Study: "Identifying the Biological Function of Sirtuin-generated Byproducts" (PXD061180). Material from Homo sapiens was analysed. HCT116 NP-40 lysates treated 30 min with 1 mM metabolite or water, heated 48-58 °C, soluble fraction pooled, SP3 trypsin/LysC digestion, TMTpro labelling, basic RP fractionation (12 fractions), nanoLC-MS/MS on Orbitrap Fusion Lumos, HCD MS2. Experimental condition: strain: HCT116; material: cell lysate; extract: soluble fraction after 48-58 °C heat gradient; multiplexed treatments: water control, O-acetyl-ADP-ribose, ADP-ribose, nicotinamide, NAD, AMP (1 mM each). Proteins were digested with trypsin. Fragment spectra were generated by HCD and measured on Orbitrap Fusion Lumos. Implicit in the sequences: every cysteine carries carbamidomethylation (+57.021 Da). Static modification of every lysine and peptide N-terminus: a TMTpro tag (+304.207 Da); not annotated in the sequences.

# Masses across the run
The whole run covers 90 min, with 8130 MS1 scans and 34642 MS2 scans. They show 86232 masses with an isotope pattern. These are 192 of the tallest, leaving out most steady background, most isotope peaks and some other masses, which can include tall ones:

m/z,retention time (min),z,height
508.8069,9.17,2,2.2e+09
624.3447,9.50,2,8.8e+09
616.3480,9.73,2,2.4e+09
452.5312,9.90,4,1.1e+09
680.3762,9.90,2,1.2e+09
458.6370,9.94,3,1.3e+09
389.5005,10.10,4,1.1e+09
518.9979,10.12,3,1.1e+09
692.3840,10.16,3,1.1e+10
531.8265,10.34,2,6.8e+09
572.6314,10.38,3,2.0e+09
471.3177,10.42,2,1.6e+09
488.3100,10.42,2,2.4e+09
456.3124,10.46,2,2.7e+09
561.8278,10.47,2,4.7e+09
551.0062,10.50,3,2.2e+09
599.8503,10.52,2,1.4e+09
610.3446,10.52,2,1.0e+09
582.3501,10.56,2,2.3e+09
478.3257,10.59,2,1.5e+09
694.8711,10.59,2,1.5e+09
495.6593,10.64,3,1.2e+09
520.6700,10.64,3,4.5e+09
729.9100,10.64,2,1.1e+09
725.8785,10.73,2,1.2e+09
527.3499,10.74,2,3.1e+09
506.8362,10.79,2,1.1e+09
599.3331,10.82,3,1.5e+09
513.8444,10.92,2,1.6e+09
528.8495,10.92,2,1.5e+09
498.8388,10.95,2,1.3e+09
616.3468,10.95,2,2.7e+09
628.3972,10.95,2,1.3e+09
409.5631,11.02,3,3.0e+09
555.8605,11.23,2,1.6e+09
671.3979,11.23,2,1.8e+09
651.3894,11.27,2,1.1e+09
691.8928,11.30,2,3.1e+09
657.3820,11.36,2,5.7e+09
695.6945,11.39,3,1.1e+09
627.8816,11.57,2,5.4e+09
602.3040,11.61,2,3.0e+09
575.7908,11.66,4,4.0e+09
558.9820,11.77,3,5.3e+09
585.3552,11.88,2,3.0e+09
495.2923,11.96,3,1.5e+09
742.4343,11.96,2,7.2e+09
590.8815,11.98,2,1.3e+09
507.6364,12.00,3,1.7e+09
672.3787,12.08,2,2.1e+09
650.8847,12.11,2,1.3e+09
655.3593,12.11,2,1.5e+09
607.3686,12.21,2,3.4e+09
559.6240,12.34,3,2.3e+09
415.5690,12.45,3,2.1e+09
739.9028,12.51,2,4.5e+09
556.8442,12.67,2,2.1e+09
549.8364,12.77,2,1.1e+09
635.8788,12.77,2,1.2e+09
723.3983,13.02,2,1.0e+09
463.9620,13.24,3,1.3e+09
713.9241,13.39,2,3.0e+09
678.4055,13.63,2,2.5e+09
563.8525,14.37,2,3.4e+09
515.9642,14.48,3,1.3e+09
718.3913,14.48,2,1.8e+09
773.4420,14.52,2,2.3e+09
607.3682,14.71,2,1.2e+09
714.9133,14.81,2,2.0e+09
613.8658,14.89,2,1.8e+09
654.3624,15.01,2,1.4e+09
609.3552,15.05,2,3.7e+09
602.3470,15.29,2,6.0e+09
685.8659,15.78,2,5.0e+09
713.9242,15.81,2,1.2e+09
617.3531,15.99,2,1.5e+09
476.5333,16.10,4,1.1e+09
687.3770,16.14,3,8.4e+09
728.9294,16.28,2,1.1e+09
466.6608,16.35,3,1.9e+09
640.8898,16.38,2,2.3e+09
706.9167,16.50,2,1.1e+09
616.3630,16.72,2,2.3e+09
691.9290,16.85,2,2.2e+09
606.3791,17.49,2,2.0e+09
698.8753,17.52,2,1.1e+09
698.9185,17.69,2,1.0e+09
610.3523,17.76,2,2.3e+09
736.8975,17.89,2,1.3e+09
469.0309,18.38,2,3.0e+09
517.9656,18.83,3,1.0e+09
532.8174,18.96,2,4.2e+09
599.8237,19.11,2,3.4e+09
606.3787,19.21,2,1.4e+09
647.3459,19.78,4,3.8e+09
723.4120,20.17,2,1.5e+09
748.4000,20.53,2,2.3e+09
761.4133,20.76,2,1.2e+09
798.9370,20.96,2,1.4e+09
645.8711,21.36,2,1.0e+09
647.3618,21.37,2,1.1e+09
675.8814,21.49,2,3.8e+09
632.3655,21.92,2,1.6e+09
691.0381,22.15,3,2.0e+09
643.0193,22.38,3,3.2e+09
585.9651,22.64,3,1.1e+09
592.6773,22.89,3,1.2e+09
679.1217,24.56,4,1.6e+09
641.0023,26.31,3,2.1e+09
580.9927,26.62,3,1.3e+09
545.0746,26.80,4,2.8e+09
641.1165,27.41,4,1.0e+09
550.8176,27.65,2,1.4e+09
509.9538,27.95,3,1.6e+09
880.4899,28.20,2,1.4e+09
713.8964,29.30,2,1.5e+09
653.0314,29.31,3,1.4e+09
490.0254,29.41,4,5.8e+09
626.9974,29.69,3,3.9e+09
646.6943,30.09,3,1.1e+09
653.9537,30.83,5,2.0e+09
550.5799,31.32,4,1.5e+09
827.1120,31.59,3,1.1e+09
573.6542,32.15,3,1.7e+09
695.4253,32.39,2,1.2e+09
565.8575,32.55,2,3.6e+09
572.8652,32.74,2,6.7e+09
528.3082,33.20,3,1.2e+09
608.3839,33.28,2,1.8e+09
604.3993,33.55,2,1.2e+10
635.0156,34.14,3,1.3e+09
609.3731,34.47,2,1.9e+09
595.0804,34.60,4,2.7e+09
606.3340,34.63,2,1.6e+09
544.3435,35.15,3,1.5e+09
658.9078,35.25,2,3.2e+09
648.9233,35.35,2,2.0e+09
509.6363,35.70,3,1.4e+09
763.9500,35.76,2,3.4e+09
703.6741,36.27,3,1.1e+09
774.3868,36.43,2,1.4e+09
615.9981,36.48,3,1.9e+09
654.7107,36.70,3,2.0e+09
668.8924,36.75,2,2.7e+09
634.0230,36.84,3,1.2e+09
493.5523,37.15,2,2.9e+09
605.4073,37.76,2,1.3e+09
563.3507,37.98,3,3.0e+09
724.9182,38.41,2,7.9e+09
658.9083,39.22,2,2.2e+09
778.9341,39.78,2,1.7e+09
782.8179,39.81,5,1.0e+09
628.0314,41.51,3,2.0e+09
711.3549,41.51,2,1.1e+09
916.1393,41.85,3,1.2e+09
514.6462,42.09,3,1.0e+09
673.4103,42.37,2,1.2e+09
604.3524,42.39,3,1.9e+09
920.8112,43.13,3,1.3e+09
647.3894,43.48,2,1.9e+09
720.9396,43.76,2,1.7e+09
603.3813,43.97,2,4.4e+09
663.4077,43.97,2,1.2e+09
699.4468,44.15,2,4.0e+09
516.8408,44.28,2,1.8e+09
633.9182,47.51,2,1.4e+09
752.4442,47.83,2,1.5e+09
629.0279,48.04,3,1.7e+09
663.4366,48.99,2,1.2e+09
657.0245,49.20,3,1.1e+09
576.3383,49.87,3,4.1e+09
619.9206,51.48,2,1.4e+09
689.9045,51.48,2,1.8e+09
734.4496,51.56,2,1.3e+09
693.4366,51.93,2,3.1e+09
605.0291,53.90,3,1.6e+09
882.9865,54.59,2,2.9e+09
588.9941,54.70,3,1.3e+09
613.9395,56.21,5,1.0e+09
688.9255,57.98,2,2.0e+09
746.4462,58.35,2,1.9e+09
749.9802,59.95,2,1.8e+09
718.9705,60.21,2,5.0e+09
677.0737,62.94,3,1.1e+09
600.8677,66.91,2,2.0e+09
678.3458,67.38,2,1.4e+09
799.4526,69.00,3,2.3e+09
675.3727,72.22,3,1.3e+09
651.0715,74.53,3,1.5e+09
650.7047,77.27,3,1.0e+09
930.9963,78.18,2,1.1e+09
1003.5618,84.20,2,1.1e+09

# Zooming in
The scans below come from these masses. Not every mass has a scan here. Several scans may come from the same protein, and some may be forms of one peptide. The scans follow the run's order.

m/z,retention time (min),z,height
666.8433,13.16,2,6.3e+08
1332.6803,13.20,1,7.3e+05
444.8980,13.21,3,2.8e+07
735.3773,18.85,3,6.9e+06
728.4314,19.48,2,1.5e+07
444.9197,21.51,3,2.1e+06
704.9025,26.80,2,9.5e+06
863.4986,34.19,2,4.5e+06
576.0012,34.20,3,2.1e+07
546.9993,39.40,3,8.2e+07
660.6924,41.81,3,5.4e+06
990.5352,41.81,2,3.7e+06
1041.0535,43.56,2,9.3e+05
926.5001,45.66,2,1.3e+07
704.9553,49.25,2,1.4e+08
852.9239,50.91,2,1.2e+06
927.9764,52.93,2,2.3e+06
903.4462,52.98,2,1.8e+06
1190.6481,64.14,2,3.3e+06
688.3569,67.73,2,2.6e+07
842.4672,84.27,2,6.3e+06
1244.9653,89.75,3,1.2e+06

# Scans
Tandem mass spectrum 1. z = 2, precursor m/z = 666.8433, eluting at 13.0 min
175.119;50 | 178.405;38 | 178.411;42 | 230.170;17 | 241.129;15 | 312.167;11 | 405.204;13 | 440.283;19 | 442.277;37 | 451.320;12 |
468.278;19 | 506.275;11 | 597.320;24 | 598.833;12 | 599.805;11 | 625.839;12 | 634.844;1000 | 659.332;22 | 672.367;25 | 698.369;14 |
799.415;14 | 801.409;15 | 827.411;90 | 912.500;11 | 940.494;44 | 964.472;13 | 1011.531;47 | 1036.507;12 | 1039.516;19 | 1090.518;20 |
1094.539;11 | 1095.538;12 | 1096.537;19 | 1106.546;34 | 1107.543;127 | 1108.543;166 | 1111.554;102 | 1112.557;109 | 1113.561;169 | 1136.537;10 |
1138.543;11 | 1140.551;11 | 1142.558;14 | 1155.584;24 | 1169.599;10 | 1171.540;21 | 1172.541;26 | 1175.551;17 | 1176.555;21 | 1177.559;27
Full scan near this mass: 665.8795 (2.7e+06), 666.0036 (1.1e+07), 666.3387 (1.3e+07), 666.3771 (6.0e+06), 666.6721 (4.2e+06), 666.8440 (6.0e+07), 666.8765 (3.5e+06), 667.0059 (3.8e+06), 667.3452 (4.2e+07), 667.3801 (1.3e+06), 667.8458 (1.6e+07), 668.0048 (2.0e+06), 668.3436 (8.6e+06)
Sequence: YETELAM(+15.99)R
Reliability: 90%
Matched peaks: precursor-CH4SO++ (634.844); b4 (827.411); y1 (175.119); b6 (1011.531); b5 (940.494); y4-CH4SO (442.277); y6-CH4SO (672.367); b2 (597.320); a1 (440.283); b1 (468.278); y7-CH4SO (801.409); b3 (698.369); a4 (799.415); a5 (912.500); y4 (506.275); b7-H2O (1140.551)

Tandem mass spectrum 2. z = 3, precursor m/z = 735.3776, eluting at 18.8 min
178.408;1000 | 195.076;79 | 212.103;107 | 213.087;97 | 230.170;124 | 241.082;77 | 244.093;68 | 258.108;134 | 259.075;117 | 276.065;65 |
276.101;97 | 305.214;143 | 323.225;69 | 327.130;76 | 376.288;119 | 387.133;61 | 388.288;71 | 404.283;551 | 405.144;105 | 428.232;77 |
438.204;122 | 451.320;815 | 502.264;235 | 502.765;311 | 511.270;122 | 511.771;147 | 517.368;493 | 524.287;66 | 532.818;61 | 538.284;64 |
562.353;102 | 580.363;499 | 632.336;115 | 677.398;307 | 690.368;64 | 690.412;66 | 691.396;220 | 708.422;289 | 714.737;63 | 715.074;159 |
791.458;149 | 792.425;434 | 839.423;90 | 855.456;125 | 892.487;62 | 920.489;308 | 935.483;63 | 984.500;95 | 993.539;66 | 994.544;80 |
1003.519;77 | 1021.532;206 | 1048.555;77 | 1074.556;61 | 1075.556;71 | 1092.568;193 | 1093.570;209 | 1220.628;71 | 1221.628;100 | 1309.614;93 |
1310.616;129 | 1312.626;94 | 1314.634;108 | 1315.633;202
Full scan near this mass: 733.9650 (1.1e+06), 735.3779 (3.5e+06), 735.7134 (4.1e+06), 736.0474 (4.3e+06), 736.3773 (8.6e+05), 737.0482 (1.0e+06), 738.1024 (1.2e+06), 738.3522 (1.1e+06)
Sequence: VLCDQTAQEM(+15.99)QEK
Reliability: 99%
Matched peaks: y1 (451.320); b1 (404.283); y2 (580.363); b2 (517.368); b4 (792.425); b5 (920.489); b3 (677.398); y3 (708.422); y3-NH3 (691.396); b7 isotope (1093.570); b6 (1021.532); b7 (1092.568); y4-CH4SO (791.458); whole tag (305.214); internal QE (258.108); y4 (855.456); a1 (376.288); internal QEM(+15.99) (405.144); y2-H2O (562.353); b8 isotope (1221.628); internal M(+15.99)Q (276.101); y5 (984.500); a6 isotope (994.544); y6-CH4SO (1048.555); y4++ (428.232); b6-H2O (1003.519); b8 (1220.628); b7-H2O isotope (1075.556); internal DQ (244.093); a6 (993.539); y3-H2O (690.412); internal CD (276.065); a5 (892.487); internal QEM(+15.99)-H2O (387.133); b7-H2O (1074.556)

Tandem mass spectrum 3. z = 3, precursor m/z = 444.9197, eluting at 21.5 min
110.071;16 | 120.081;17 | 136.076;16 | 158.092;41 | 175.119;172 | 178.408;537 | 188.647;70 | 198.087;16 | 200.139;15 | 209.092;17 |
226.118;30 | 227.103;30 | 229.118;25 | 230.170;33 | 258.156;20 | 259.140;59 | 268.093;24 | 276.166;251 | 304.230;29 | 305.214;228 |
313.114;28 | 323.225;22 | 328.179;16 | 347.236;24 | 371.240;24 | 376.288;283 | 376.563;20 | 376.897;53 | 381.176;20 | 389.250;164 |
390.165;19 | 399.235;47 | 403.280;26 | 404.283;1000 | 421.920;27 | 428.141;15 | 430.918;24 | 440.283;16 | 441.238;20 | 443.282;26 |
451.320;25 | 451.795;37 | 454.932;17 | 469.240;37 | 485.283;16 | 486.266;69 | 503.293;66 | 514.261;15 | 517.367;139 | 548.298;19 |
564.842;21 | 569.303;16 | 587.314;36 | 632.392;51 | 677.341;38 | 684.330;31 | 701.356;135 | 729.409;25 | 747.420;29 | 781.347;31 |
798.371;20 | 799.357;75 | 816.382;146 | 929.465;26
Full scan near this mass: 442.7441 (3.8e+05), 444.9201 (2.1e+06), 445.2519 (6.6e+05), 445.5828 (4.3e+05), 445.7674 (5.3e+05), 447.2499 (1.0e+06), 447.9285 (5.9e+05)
Sequence: VIDDT(-18.01)NITR
Reliability: 70%
Other candidates: VIDD(-18.01)TNITR [20%]
The site of the modification is ambiguous.
Matched peaks (best match): b1 (404.283); a1 (376.288); y2 (276.166); whole tag (305.214); y1 (175.119); y3 (389.250); y7 (816.382); b2 (517.367); y6 (701.356); y7-NH3 (799.357); y4-NH3 (486.266); y4 (503.293); y2-NH3 (259.140); b3 (632.392); y1-NH3 (158.092); y6-NH3 (684.330); b4 (747.420); internal DT(-18.01)N (313.114); y8 (929.465); internal ID (229.118); b4-H2O (729.409); y3-H2O (371.240); y7-H2O (798.371); y2-H2O (258.156); y4-H2O (485.283); internal T(-18.01)N (198.087); y5-NH3 (569.303); internal DDT(-18.01)N (428.141)

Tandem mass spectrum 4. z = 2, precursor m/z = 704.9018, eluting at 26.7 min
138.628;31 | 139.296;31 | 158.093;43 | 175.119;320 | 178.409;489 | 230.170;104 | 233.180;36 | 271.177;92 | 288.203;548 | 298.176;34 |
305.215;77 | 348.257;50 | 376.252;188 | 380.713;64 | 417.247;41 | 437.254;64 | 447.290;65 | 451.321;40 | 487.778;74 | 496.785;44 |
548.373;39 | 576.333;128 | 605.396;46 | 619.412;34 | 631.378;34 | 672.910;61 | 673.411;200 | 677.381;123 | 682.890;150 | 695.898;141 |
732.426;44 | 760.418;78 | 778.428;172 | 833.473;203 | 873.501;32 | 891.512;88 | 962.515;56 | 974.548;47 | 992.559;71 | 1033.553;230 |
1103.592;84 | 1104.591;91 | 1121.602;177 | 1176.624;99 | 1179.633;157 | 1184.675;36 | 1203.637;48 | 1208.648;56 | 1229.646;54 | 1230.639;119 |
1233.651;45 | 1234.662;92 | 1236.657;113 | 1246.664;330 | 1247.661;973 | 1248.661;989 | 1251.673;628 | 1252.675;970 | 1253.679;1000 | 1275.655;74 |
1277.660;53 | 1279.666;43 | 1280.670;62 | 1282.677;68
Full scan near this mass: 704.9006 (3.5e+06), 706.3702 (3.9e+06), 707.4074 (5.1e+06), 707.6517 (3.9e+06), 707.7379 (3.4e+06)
Sequence: AAETTLTELR
Reliability: 99%
Matched peaks: y2 (288.203); y1 (175.119); y9 (1033.553); y7 (833.473); b1 (376.252); b8 (1121.602); b5 (778.428); precursor-H2O++ (695.898); b3 (576.333); b4 (677.381); y2-NH3 (271.177); b8-H2O isotope (1104.591); b6 (891.512); b8-H2O (1103.592); b5-H2O (760.418); whole tag (305.215); b7 (992.559); b2 (447.290); y8 (962.515); a1 (348.257); b7-H2O (974.548); y6 (732.426); y1-NH3 (158.093); y3 (417.247); y5 (631.378); b6-H2O (873.501)

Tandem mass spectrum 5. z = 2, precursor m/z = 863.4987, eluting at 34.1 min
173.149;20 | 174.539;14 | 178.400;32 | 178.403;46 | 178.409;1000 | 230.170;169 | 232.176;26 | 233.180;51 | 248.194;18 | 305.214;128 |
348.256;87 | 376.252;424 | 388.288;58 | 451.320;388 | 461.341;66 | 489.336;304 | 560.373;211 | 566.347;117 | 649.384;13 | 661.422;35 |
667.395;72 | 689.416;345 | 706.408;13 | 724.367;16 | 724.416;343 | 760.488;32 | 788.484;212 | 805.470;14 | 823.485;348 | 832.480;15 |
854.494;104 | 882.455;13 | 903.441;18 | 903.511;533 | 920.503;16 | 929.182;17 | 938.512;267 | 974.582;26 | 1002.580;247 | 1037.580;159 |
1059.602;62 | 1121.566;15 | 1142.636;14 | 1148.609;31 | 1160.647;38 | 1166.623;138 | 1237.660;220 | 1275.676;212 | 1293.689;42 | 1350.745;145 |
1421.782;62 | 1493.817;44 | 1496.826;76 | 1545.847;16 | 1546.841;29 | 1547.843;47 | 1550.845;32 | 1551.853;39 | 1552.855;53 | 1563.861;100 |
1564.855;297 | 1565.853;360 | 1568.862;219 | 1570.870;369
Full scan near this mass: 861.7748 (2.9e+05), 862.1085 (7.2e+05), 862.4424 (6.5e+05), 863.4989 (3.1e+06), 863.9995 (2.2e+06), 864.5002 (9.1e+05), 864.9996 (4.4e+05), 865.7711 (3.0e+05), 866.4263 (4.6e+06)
Sequence: AIAEVDVGTDK
Reliability: 99%
Matched peaks: b6 (903.511); b1 (376.252); y1 (451.320); y5 (823.485); b4 (689.416); y4 (724.416); b2 (489.336); y6 (938.512); b7 (1002.580); y9 (1237.660); b10 (1275.676); b5 (788.484); b3 (560.373); y7 (1037.580); y10 (1350.745); y8 (1166.623); whole tag (305.214); y2 (566.347); precursor-H2O++ (854.494); a1 (348.256); y3 (667.395); a2 (461.341); b8 (1059.602); b9 (1160.647); a4 (661.422); a5 (760.488); y8-H2O (1148.609); a7 (974.582); y6-H2O (920.503); b9-H2O (1142.636); y5-H2O (805.470); y3-H2O (649.384); y4-H2O (706.408)

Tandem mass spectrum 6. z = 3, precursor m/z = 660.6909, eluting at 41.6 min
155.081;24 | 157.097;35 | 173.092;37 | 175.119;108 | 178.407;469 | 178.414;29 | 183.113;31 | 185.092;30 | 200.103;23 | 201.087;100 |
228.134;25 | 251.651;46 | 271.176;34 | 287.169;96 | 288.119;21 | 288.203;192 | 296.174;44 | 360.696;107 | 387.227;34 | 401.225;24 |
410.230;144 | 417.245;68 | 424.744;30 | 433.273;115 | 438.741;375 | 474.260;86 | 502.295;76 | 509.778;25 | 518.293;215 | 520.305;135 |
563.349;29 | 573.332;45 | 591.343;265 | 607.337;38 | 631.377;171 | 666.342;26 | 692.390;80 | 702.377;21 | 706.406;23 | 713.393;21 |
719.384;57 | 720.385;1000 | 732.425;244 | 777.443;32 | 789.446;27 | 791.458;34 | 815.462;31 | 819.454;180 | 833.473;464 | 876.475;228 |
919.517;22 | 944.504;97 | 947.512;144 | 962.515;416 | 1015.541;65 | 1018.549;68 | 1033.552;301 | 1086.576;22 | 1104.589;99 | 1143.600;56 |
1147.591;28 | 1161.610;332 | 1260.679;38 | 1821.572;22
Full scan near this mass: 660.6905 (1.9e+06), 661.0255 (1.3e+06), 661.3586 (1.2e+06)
Against scan 4, the neutral mass is about 571.26 Da heavier. The peaks in common include that scan's y1, y2, y3, y5, y6, y7, y8 and y9. Shifted by that mass: scan 4's b1 to 947.512 (b7 here), b2 to 1018.549 (b8 here), b3 to 1147.591 (b9 here).
Sequence: QSAEVGAAETTLTELR
Reliability: 99%
Matched peaks: b4 (720.385); y7 (833.473); y8 (962.515); y11 (1161.610); y9 (1033.552); b3 (591.343); y6 (732.425); b6 (876.475); y4 (518.293); y2 (288.203); b5 (819.454); y5 (631.377); b7 (947.512); b2 (520.305); b1 (433.273); y1 (175.119); internal AE (201.087); y10 (1104.589); y8-H2O (944.504); a4 (692.390); b2-H2O (502.295); b8 (1018.549); y3 (417.245); y9-H2O (1015.541); y11-H2O (1143.600); b3-H2O (573.332); y12 (1260.679); internal AE-CO (173.092); internal VG (157.097); y2-NH3 (271.176); a5 (791.458); y7-H2O (815.462); a3 (563.349); b9 (1147.591); internal VGA (228.134); internal GAA (200.103); a7 (919.517); y10-H2O (1086.576); b4-H2O (702.377); internal SAE (288.119)

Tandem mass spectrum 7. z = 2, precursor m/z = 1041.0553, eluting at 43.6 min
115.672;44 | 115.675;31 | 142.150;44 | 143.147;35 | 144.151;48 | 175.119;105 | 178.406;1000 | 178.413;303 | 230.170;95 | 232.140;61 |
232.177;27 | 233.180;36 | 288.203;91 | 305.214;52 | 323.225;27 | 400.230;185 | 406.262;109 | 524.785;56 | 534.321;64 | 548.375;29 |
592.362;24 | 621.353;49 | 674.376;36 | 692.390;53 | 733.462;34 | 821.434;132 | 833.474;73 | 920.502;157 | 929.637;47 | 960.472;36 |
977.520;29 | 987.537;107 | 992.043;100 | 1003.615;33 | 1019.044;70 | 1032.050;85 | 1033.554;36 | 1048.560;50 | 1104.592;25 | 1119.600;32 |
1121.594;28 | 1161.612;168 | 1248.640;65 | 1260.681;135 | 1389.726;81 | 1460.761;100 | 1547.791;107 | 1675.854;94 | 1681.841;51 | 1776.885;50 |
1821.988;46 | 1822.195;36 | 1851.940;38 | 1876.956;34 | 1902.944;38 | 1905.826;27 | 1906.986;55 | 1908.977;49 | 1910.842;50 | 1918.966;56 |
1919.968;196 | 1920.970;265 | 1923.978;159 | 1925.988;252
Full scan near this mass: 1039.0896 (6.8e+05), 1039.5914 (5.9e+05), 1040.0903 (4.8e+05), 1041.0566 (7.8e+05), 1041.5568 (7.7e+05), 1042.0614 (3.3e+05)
Against scan 6, the neutral mass is about 101.05 Da heavier. Shared peaks include scan 6's y1, y2, y7, y9, y10, y11 and y12. Moved by the same mass: scan 6's b1 to 534.321 (b2 here), b2 to 621.353 (b3 here), b3 to 692.390 (b4 here), b4 to 821.434 (b5 here), b5 to 920.502 (b6 here).
Sequence: TQSAEVGAAETTLTELR
Reliability: 99%
Matched peaks: y11 (1161.612); b6 (920.502); y12 (1260.681); b5 (821.434); b1 (406.262); y15 (1547.791); y1 (175.119); y14 (1460.761); y16 (1675.854); y2 (288.203); precursor-H2O++ (1032.050); y13 (1389.726); y7 (833.474); b10 (1248.640); b2 (534.321); b16 (1906.986); b4 (692.390); whole tag (305.214); b8 (1048.560); b15-NH3 (1776.885); b3 (621.353); b4-H2O (674.376); y9 (1033.554); b9 (1119.600); b7 (977.520); y10 (1104.592)

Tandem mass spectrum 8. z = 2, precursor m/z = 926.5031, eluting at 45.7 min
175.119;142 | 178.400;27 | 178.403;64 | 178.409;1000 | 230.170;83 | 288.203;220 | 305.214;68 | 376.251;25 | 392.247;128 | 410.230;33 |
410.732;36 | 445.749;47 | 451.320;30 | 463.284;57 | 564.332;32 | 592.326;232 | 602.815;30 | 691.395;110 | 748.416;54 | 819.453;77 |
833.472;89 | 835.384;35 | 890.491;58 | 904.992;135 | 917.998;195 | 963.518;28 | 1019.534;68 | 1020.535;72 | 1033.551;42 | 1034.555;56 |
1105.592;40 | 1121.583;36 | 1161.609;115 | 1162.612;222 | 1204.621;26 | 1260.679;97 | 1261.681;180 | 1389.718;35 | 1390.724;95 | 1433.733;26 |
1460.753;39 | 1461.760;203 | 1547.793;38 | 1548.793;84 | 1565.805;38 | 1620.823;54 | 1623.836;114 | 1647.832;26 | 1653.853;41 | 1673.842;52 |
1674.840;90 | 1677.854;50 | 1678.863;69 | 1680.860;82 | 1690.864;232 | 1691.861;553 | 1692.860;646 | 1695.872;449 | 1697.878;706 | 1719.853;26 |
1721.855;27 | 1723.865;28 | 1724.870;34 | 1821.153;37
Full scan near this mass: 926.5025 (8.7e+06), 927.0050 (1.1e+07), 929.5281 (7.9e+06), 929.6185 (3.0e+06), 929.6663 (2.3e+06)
Compared with scan 6, the neutral mass is about 128.06 Da lighter. Recurring here: scan 6's y1, y2, y7, y9, y11 and y12. Shifted by that mass: scan 6's b2 to 392.247 (b1 here), b3 to 463.284 (b2 here), b4 to 592.326 (b3 here), b5 to 691.395 (b4 here), b6 to 748.416 (b5 here).
Sequence: SAEVGAAETTLTELR
Reliability: 99%
Matched peaks: b3 (592.326); y2 (288.203); y1 (175.119); b1 (392.247); y11 (1161.609); b4 (691.395); y12 (1260.679); y7 (833.472); b6 (819.453); b8 isotope (1020.535); b8 (1019.534); whole tag (305.214); b7 (890.491); b2 (463.284); b5 (748.416); y9 (1033.551); y14 (1460.753); y13 (1389.718); a3 (564.332)

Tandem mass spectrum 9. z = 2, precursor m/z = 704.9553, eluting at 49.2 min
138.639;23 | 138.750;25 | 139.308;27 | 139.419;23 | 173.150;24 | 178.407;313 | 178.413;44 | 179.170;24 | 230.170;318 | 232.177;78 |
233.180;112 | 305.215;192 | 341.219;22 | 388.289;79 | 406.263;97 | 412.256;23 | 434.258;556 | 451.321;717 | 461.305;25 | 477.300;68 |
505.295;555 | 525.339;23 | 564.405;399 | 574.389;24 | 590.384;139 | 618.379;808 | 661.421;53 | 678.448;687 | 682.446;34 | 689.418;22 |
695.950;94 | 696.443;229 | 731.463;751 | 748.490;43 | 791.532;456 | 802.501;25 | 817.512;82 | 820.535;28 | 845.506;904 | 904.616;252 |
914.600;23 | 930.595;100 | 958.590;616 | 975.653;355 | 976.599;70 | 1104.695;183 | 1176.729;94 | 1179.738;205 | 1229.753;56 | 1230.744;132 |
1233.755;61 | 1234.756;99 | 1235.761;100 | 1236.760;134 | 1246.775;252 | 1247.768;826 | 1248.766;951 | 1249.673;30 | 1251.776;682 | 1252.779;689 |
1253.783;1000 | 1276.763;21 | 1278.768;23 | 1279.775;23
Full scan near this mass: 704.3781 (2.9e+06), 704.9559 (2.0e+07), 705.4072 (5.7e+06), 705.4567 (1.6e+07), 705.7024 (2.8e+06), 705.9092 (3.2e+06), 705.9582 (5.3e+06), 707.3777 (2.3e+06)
Sequence: EALLNIK
Reliability: 99%
Matched peaks: b5 (845.506); b3 (618.379); b4 (731.463); y1 (451.321); y3 (678.448); b6 (958.590); b1 (434.258); b2 (505.295); y4 (791.532); y2 (564.405); y6 (975.653); y5 (904.616); precursor-NH3++ (696.443); whole tag (305.215); a3 (590.384); a6 (930.595); a1 (406.263); precursor-H2O++ (695.950); a5 (817.512); a2 (477.300); y3-NH3 (661.421); internal ALLN (412.256); internal LLN (341.219)

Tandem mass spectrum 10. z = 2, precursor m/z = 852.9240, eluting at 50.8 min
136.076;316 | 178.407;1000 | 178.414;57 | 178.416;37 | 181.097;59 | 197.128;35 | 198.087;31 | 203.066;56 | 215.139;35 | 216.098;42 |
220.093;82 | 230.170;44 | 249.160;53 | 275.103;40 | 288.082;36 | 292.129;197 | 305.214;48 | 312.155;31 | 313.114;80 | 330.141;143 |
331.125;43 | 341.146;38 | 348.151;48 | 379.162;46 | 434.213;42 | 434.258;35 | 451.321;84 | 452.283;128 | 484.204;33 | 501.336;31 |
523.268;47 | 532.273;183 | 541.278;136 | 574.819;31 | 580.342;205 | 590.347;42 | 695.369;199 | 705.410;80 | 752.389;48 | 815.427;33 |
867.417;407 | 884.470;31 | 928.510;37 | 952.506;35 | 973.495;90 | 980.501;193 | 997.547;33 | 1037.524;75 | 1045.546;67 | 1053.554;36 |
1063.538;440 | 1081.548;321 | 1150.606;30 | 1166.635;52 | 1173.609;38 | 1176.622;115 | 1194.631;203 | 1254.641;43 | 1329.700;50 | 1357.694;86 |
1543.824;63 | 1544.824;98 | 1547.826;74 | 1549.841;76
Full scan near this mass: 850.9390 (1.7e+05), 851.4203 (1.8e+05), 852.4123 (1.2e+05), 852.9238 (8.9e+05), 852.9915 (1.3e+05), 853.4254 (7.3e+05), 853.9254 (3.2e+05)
Sequence: FQDGDLTLYQSN
Reliability: 99%
Matched peaks: b7-H2O (1063.538); b5 (867.417); b7 (1081.548); Imm-Y (136.076); b2 (580.342); b8 (1194.631); b3 (695.369); internal YQ (292.129); b6 (980.501); y3-H2O (330.141); b1 (452.283); b8-H2O (1176.622); b9 (1357.694); y2 (220.093); y2-NH3 (203.066); a8 (1166.635); a9 (1329.700); whole tag (305.214); b4 (752.389); y3 (348.151); internal YQS (379.162); y3-NH3 (331.125); internal QS (216.098); a7 (1053.554); internal DGD (288.082); internal LT-H2O (197.128); a6 (952.506); internal LT (215.139); internal QS-H2O (198.087)

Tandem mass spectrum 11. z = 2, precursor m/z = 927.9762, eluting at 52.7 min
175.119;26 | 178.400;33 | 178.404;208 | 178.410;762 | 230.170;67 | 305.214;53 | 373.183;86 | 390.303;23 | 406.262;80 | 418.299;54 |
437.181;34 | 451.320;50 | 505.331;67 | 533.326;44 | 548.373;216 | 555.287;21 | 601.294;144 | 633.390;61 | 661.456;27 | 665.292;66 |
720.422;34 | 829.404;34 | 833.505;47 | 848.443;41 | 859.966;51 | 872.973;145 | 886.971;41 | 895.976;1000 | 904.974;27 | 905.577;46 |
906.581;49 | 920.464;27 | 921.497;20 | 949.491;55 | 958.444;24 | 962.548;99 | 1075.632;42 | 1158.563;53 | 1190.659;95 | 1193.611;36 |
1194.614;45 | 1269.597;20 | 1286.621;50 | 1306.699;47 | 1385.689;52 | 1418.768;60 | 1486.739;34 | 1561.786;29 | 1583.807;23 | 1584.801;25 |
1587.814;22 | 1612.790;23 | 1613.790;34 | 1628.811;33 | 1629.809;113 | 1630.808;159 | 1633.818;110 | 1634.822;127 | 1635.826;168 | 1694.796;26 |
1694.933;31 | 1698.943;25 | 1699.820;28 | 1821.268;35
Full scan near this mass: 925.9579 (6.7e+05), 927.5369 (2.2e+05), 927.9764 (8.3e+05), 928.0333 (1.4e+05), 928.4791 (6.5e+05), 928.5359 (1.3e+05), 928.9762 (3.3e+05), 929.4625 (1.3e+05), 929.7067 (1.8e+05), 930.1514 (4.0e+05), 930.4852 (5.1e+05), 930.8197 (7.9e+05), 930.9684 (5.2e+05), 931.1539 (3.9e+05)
Sequence: TVQSLEIDLDS(+27.99)M(+15.99)R
Reliability: 40%
Matched peaks: precursor-CH4SO++ (895.976); y5-CH4SO (601.294); b6 (962.548); b8 (1190.659); y3-CH4SO (373.183); b1 (406.262); b2 (505.331); y5 (665.292); b3 (633.390); b10 (1418.768); y10-CH4SO (1158.563); whole tag (305.214); y12-CH4SO (1385.689); y11-CH4SO (1286.621); b5 (833.505); b7 (1075.632); y3 (437.181); y7-CH4SO (829.404); b4 (720.422); y1 (175.119); y8-CH4SO (958.444)

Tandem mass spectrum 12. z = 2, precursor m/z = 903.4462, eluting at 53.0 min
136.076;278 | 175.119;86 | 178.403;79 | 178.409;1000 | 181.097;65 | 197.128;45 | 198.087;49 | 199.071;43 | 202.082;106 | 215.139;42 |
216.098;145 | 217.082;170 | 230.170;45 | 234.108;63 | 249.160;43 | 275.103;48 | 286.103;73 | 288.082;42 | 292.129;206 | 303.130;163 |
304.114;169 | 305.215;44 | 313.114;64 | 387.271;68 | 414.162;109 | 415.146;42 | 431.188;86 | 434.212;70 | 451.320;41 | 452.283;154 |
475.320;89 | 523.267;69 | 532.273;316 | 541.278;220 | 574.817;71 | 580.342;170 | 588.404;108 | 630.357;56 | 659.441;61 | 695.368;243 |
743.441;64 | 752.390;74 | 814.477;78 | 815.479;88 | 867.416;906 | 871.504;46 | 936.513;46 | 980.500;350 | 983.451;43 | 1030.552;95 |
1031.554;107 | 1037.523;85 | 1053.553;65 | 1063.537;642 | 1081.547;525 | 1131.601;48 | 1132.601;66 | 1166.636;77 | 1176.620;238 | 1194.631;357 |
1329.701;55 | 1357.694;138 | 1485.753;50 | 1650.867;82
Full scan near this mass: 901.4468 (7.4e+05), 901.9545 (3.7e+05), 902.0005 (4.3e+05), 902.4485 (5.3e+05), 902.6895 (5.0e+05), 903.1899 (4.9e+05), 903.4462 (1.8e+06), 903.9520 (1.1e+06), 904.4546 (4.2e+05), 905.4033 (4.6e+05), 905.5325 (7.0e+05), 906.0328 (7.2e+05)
Relative to scan 10, this peptide measures about 101.04 Da heavier. Recurring here: scan 10's b2, b3, b4, b5, b6, b7, b8 and b9.
Sequence: FQDGDLTLYQSNT
Reliability: 99%
Matched peaks: b5 (867.416); b7-H2O (1063.537); b7 (1081.547); b8 (1194.631); b6 (980.500); Imm-Y (136.076); b3 (695.368); b8-H2O (1176.620); internal YQ (292.129); b2 (580.342); y2-NH3 (217.082); y3-NH3 (304.114); y3-H2O (303.130); b1 (452.283); y2-H2O (216.098); b9 (1357.694); internal SN (202.082); y4-H2O (431.188); a8 (1166.636); b4 (752.390); a7 (1053.553); y2 (234.108); a9 (1329.701); b10 (1485.753); internal LT-H2O (197.128); whole tag (305.215); internal DGD (288.082); internal LT (215.139)

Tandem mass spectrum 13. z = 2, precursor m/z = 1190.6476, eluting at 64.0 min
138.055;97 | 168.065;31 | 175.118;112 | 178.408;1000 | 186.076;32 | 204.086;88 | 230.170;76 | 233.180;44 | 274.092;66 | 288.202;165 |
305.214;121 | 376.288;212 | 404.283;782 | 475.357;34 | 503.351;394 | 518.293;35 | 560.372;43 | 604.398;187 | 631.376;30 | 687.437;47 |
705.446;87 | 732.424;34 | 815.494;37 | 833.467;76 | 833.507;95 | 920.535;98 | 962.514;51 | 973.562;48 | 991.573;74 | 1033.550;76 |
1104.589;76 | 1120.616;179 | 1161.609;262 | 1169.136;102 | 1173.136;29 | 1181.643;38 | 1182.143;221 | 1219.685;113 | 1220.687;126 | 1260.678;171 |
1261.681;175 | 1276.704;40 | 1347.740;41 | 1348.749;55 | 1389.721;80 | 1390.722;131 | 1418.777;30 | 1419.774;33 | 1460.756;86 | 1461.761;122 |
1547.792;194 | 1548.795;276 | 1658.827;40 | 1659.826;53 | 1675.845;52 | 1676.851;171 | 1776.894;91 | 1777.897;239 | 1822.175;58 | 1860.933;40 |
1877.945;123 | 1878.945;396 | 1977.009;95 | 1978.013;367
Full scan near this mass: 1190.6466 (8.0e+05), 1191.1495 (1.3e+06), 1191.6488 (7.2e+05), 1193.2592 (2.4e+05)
Against scan 7, the neutral mass is about 299.18 Da heavier. Recurring here: scan 7's y9, y10, y11, y12, y13, y14, y15 and y16. Shifted by that mass: scan 7's b1 to 705.446 (b4 here), b2 to 833.507 (b5 here), b3 to 920.535 (b6 here), b4 to 991.573 (b7 here), b5 to 1120.616 (b8 here).
Sequence: VVTTQSAEVGAAETTLTELR
Reliability: 99%
Matched peaks: b1 (404.283); b2 (503.351); y15 isotope (1548.795); y11 (1161.609); precursor-NH3++ (1182.143); a1 (376.288); y15 (1547.792); b3 (604.398); b8 (1120.616); y12 isotope (1261.681); y12 (1260.678); y2 (288.202); y13 isotope (1390.722); b9 isotope (1220.687); y18 (1877.945); y14 isotope (1461.761); whole tag (305.214); b9 (1219.685); y1 (175.118); b6 (920.535); y19 (1977.009); b5 (833.507); y17 (1776.894); b4 (705.446); y14 (1460.756); y13 (1389.721); y10 (1104.589); y9 (1033.550); y7 (833.467); b7 (991.573); b11 isotope (1348.749); y16-NH3 isotope (1659.826); y16 (1675.845); y8 (962.514); b7-H2O (973.562); b4-H2O (687.437); b11 (1347.740); b10 (1276.704); y16-NH3 (1658.827); precursor-H2O++ (1181.643); b5-H2O (815.494); y4 (518.293); a2 (475.357); y6 (732.424); b12 isotope (1419.774); b12 (1418.777); y5 (631.376)

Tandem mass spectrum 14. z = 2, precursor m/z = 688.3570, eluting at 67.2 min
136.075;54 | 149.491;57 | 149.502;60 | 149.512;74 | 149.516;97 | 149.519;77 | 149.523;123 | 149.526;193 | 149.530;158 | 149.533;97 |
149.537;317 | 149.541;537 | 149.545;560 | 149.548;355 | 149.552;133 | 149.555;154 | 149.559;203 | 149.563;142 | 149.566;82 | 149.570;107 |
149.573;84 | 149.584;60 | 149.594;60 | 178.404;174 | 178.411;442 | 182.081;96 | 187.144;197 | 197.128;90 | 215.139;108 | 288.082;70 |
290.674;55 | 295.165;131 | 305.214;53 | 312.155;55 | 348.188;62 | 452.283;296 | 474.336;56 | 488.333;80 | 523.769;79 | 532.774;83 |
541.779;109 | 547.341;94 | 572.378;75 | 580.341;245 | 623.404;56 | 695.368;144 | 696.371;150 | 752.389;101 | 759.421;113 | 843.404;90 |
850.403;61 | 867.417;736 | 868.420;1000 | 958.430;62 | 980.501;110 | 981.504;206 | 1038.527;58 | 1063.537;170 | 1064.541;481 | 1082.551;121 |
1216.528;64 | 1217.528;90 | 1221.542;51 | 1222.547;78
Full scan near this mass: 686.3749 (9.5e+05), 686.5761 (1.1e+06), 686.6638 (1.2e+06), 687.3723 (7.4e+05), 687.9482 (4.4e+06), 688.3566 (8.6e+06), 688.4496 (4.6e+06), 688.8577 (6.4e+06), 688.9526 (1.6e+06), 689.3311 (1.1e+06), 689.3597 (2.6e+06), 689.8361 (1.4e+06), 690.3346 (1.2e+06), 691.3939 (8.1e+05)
Relative to scan 10, the neutral mass is about 329.13 Da lighter. The peaks in common include scan 10's b1, b2, b3, b4, b5 and b6.
Sequence: FQDGDLTLY
Reliability: 99%
Matched peaks: b5 (867.417); b1 (452.283); b2 (580.341); b7-H2O (1063.537); b3 (695.368); y2 (295.165); b6 (980.501); b4 (752.389); y1 (182.081); internal DGD (288.082); Imm-Y (136.075); whole tag (305.214)

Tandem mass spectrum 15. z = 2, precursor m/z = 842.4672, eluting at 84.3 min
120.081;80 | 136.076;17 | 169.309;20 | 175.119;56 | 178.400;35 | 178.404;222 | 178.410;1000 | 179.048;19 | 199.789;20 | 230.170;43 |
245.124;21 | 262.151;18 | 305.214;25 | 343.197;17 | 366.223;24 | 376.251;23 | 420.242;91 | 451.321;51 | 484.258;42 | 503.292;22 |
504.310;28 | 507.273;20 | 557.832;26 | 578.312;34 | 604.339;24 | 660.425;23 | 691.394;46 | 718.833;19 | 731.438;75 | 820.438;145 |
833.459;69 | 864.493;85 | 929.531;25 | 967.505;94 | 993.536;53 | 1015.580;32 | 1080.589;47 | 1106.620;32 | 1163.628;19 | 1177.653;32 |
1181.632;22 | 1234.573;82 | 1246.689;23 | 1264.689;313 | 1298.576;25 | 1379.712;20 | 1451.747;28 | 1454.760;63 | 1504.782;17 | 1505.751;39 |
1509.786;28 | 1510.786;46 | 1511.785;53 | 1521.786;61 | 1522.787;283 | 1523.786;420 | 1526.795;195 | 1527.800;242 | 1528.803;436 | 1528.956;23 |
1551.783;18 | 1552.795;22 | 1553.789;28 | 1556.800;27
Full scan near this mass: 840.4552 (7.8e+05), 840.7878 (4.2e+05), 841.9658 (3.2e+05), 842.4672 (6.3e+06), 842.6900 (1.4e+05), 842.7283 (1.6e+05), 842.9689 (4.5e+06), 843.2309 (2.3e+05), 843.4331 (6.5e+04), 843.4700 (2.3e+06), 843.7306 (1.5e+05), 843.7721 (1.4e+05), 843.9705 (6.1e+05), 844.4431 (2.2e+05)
Sequence: DSALEFLTQLSR
Reliability: 99%
Matched peaks: y11 (1264.689); b5 (820.438); b6 (967.505); b1 (420.242); y7 (864.493); Imm-F (120.081); precursor-H2O++ (833.459); y1 (175.119); y8 (993.536); b7 (1080.589); b4 (691.394); b3 (578.312); y10 (1177.653); y9 (1106.620); whole tag (305.214); y5 (604.339); y11-H2O (1246.689); b8 (1181.632); y4 (503.292); y2-NH3 (245.124); b2 (507.273); b8-H2O (1163.628); y2 (262.151); internal LTQ (343.197)

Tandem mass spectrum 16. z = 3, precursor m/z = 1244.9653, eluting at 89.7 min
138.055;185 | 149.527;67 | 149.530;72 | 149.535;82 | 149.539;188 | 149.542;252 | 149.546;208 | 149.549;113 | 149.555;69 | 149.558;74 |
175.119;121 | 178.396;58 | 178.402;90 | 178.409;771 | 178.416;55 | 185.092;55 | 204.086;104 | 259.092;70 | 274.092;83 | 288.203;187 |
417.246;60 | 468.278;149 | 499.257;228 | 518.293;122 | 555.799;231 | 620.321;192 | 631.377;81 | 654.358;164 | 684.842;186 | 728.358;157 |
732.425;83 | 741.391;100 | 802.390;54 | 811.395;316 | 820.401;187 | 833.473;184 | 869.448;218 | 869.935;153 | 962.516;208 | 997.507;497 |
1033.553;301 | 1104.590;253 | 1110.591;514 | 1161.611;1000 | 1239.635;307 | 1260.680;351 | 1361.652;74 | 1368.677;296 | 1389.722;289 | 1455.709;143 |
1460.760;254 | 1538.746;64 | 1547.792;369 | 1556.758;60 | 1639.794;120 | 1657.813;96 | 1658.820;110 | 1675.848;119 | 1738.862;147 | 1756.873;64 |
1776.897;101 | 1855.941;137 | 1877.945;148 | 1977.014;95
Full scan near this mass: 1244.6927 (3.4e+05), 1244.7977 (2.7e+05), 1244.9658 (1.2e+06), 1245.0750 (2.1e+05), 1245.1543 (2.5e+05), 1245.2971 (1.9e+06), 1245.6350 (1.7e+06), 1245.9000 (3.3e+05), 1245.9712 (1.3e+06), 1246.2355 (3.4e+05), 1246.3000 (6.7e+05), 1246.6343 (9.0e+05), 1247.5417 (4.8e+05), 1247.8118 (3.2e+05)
Relative to scan 13, this peptide measures about 1352.59 Da heavier. Shared peaks include scan 13's y12, y13, y14, y15, y16, y17, y18 and y19. Shifted by that mass: that scan's b1 to 1756.873 (b12 here), b2 to 1855.941 (b13 here).
Sequence: YWSQQIEESTTVVTTQSAEVGAAETTLTELR
Reliability: 99%
Matched peaks: y11 (1161.611); b6 (1110.591); b5 (997.507); y15 (1547.792); y12 (1260.680); b7 (1239.635); y9 (1033.553); b8 (1368.677); y13 (1389.722); y14 (1460.760); y10 (1104.590); b4 (869.448); y8 (962.516); y2 (288.203); y7 (833.473); b2 (654.358); b1 (468.278); y18 (1877.945); b12-H2O (1738.862); b9 (1455.709); b13 (1855.941); y4 (518.293); y1 (175.119); b11-H2O (1639.794); y16 (1675.848); y16-NH3 (1658.820); y17 (1776.897); b3 (741.391); b11 (1657.813); y19 (1977.014); y6 (732.425); y5 (631.377); internal EE (259.092); b10-H2O (1538.746); b12 (1756.873); y3 (417.246); b10 (1556.758)

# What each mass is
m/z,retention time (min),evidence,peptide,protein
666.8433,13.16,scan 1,YETELAM(+15.99)R,KRT18 (or a close relative)
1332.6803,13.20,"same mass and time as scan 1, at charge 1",YETELAM(+15.99)R,KRT18 (or a close relative)
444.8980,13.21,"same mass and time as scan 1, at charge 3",YETELAM(+15.99)R,KRT18 (or a close relative)
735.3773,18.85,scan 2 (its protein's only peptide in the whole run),VLCDQTAQEM(+15.99)QEK,CASP2 (rests on one peptide)
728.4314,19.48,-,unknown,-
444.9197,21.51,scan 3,VIDDT(-18.01)NITR (site uncertain),KRT18 (or a close relative)
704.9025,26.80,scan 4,AAETTLTELR,KRT18 (or a close relative)
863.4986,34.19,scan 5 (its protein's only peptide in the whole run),AIAEVDVGTDK,POLR2M (rests on one peptide)
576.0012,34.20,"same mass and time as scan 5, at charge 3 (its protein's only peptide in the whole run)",AIAEVDVGTDK,POLR2M (rests on one peptide)
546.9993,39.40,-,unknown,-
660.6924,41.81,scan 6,QSAEVGAAETTLTELR,KRT18 (or a close relative)
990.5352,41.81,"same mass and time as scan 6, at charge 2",QSAEVGAAETTLTELR,KRT18 (or a close relative)
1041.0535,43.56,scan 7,TQSAEVGAAETTLTELR,KRT18 (or a close relative)
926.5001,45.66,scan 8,SAEVGAAETTLTELR,KRT18 (or a close relative)
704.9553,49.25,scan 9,EALLNIK,KRT18 (or a close relative)
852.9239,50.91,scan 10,FQDGDLTLYQSN,GSTP1
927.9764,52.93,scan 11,TVQSLEIDLDS(+27.99)M(+15.99)R (only a guess),"KRT18 (or a close relative), if the peptide is right"
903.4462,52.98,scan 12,FQDGDLTLYQSNT,GSTP1
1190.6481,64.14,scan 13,VVTTQSAEVGAAETTLTELR,KRT18 (or a close relative)
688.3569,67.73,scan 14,FQDGDLTLY,GSTP1
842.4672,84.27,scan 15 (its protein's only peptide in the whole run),DSALEFLTQLSR,BRAT1 (rests on one peptide)
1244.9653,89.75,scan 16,YWSQQIEESTTVVTTQSAEVGAAETTLTELR,KRT18 (or a close relative)

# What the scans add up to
- Scans 1, 3, 4, 6, 7, 8, 9, 13 and 16: 9 peptides of Keratin, type I cytoskeletal 18 (KRT18, P05783). These scans cover residues 168-175, 188-196, 270-300 and 364-370 of its 430 residues. Scan 11 may belong here too.
- Scans 10, 12 and 14: 3 peptides of Glutathione S-transferase P (GSTP1, P09211). These scans cover residues 56-68 of its 210 residues.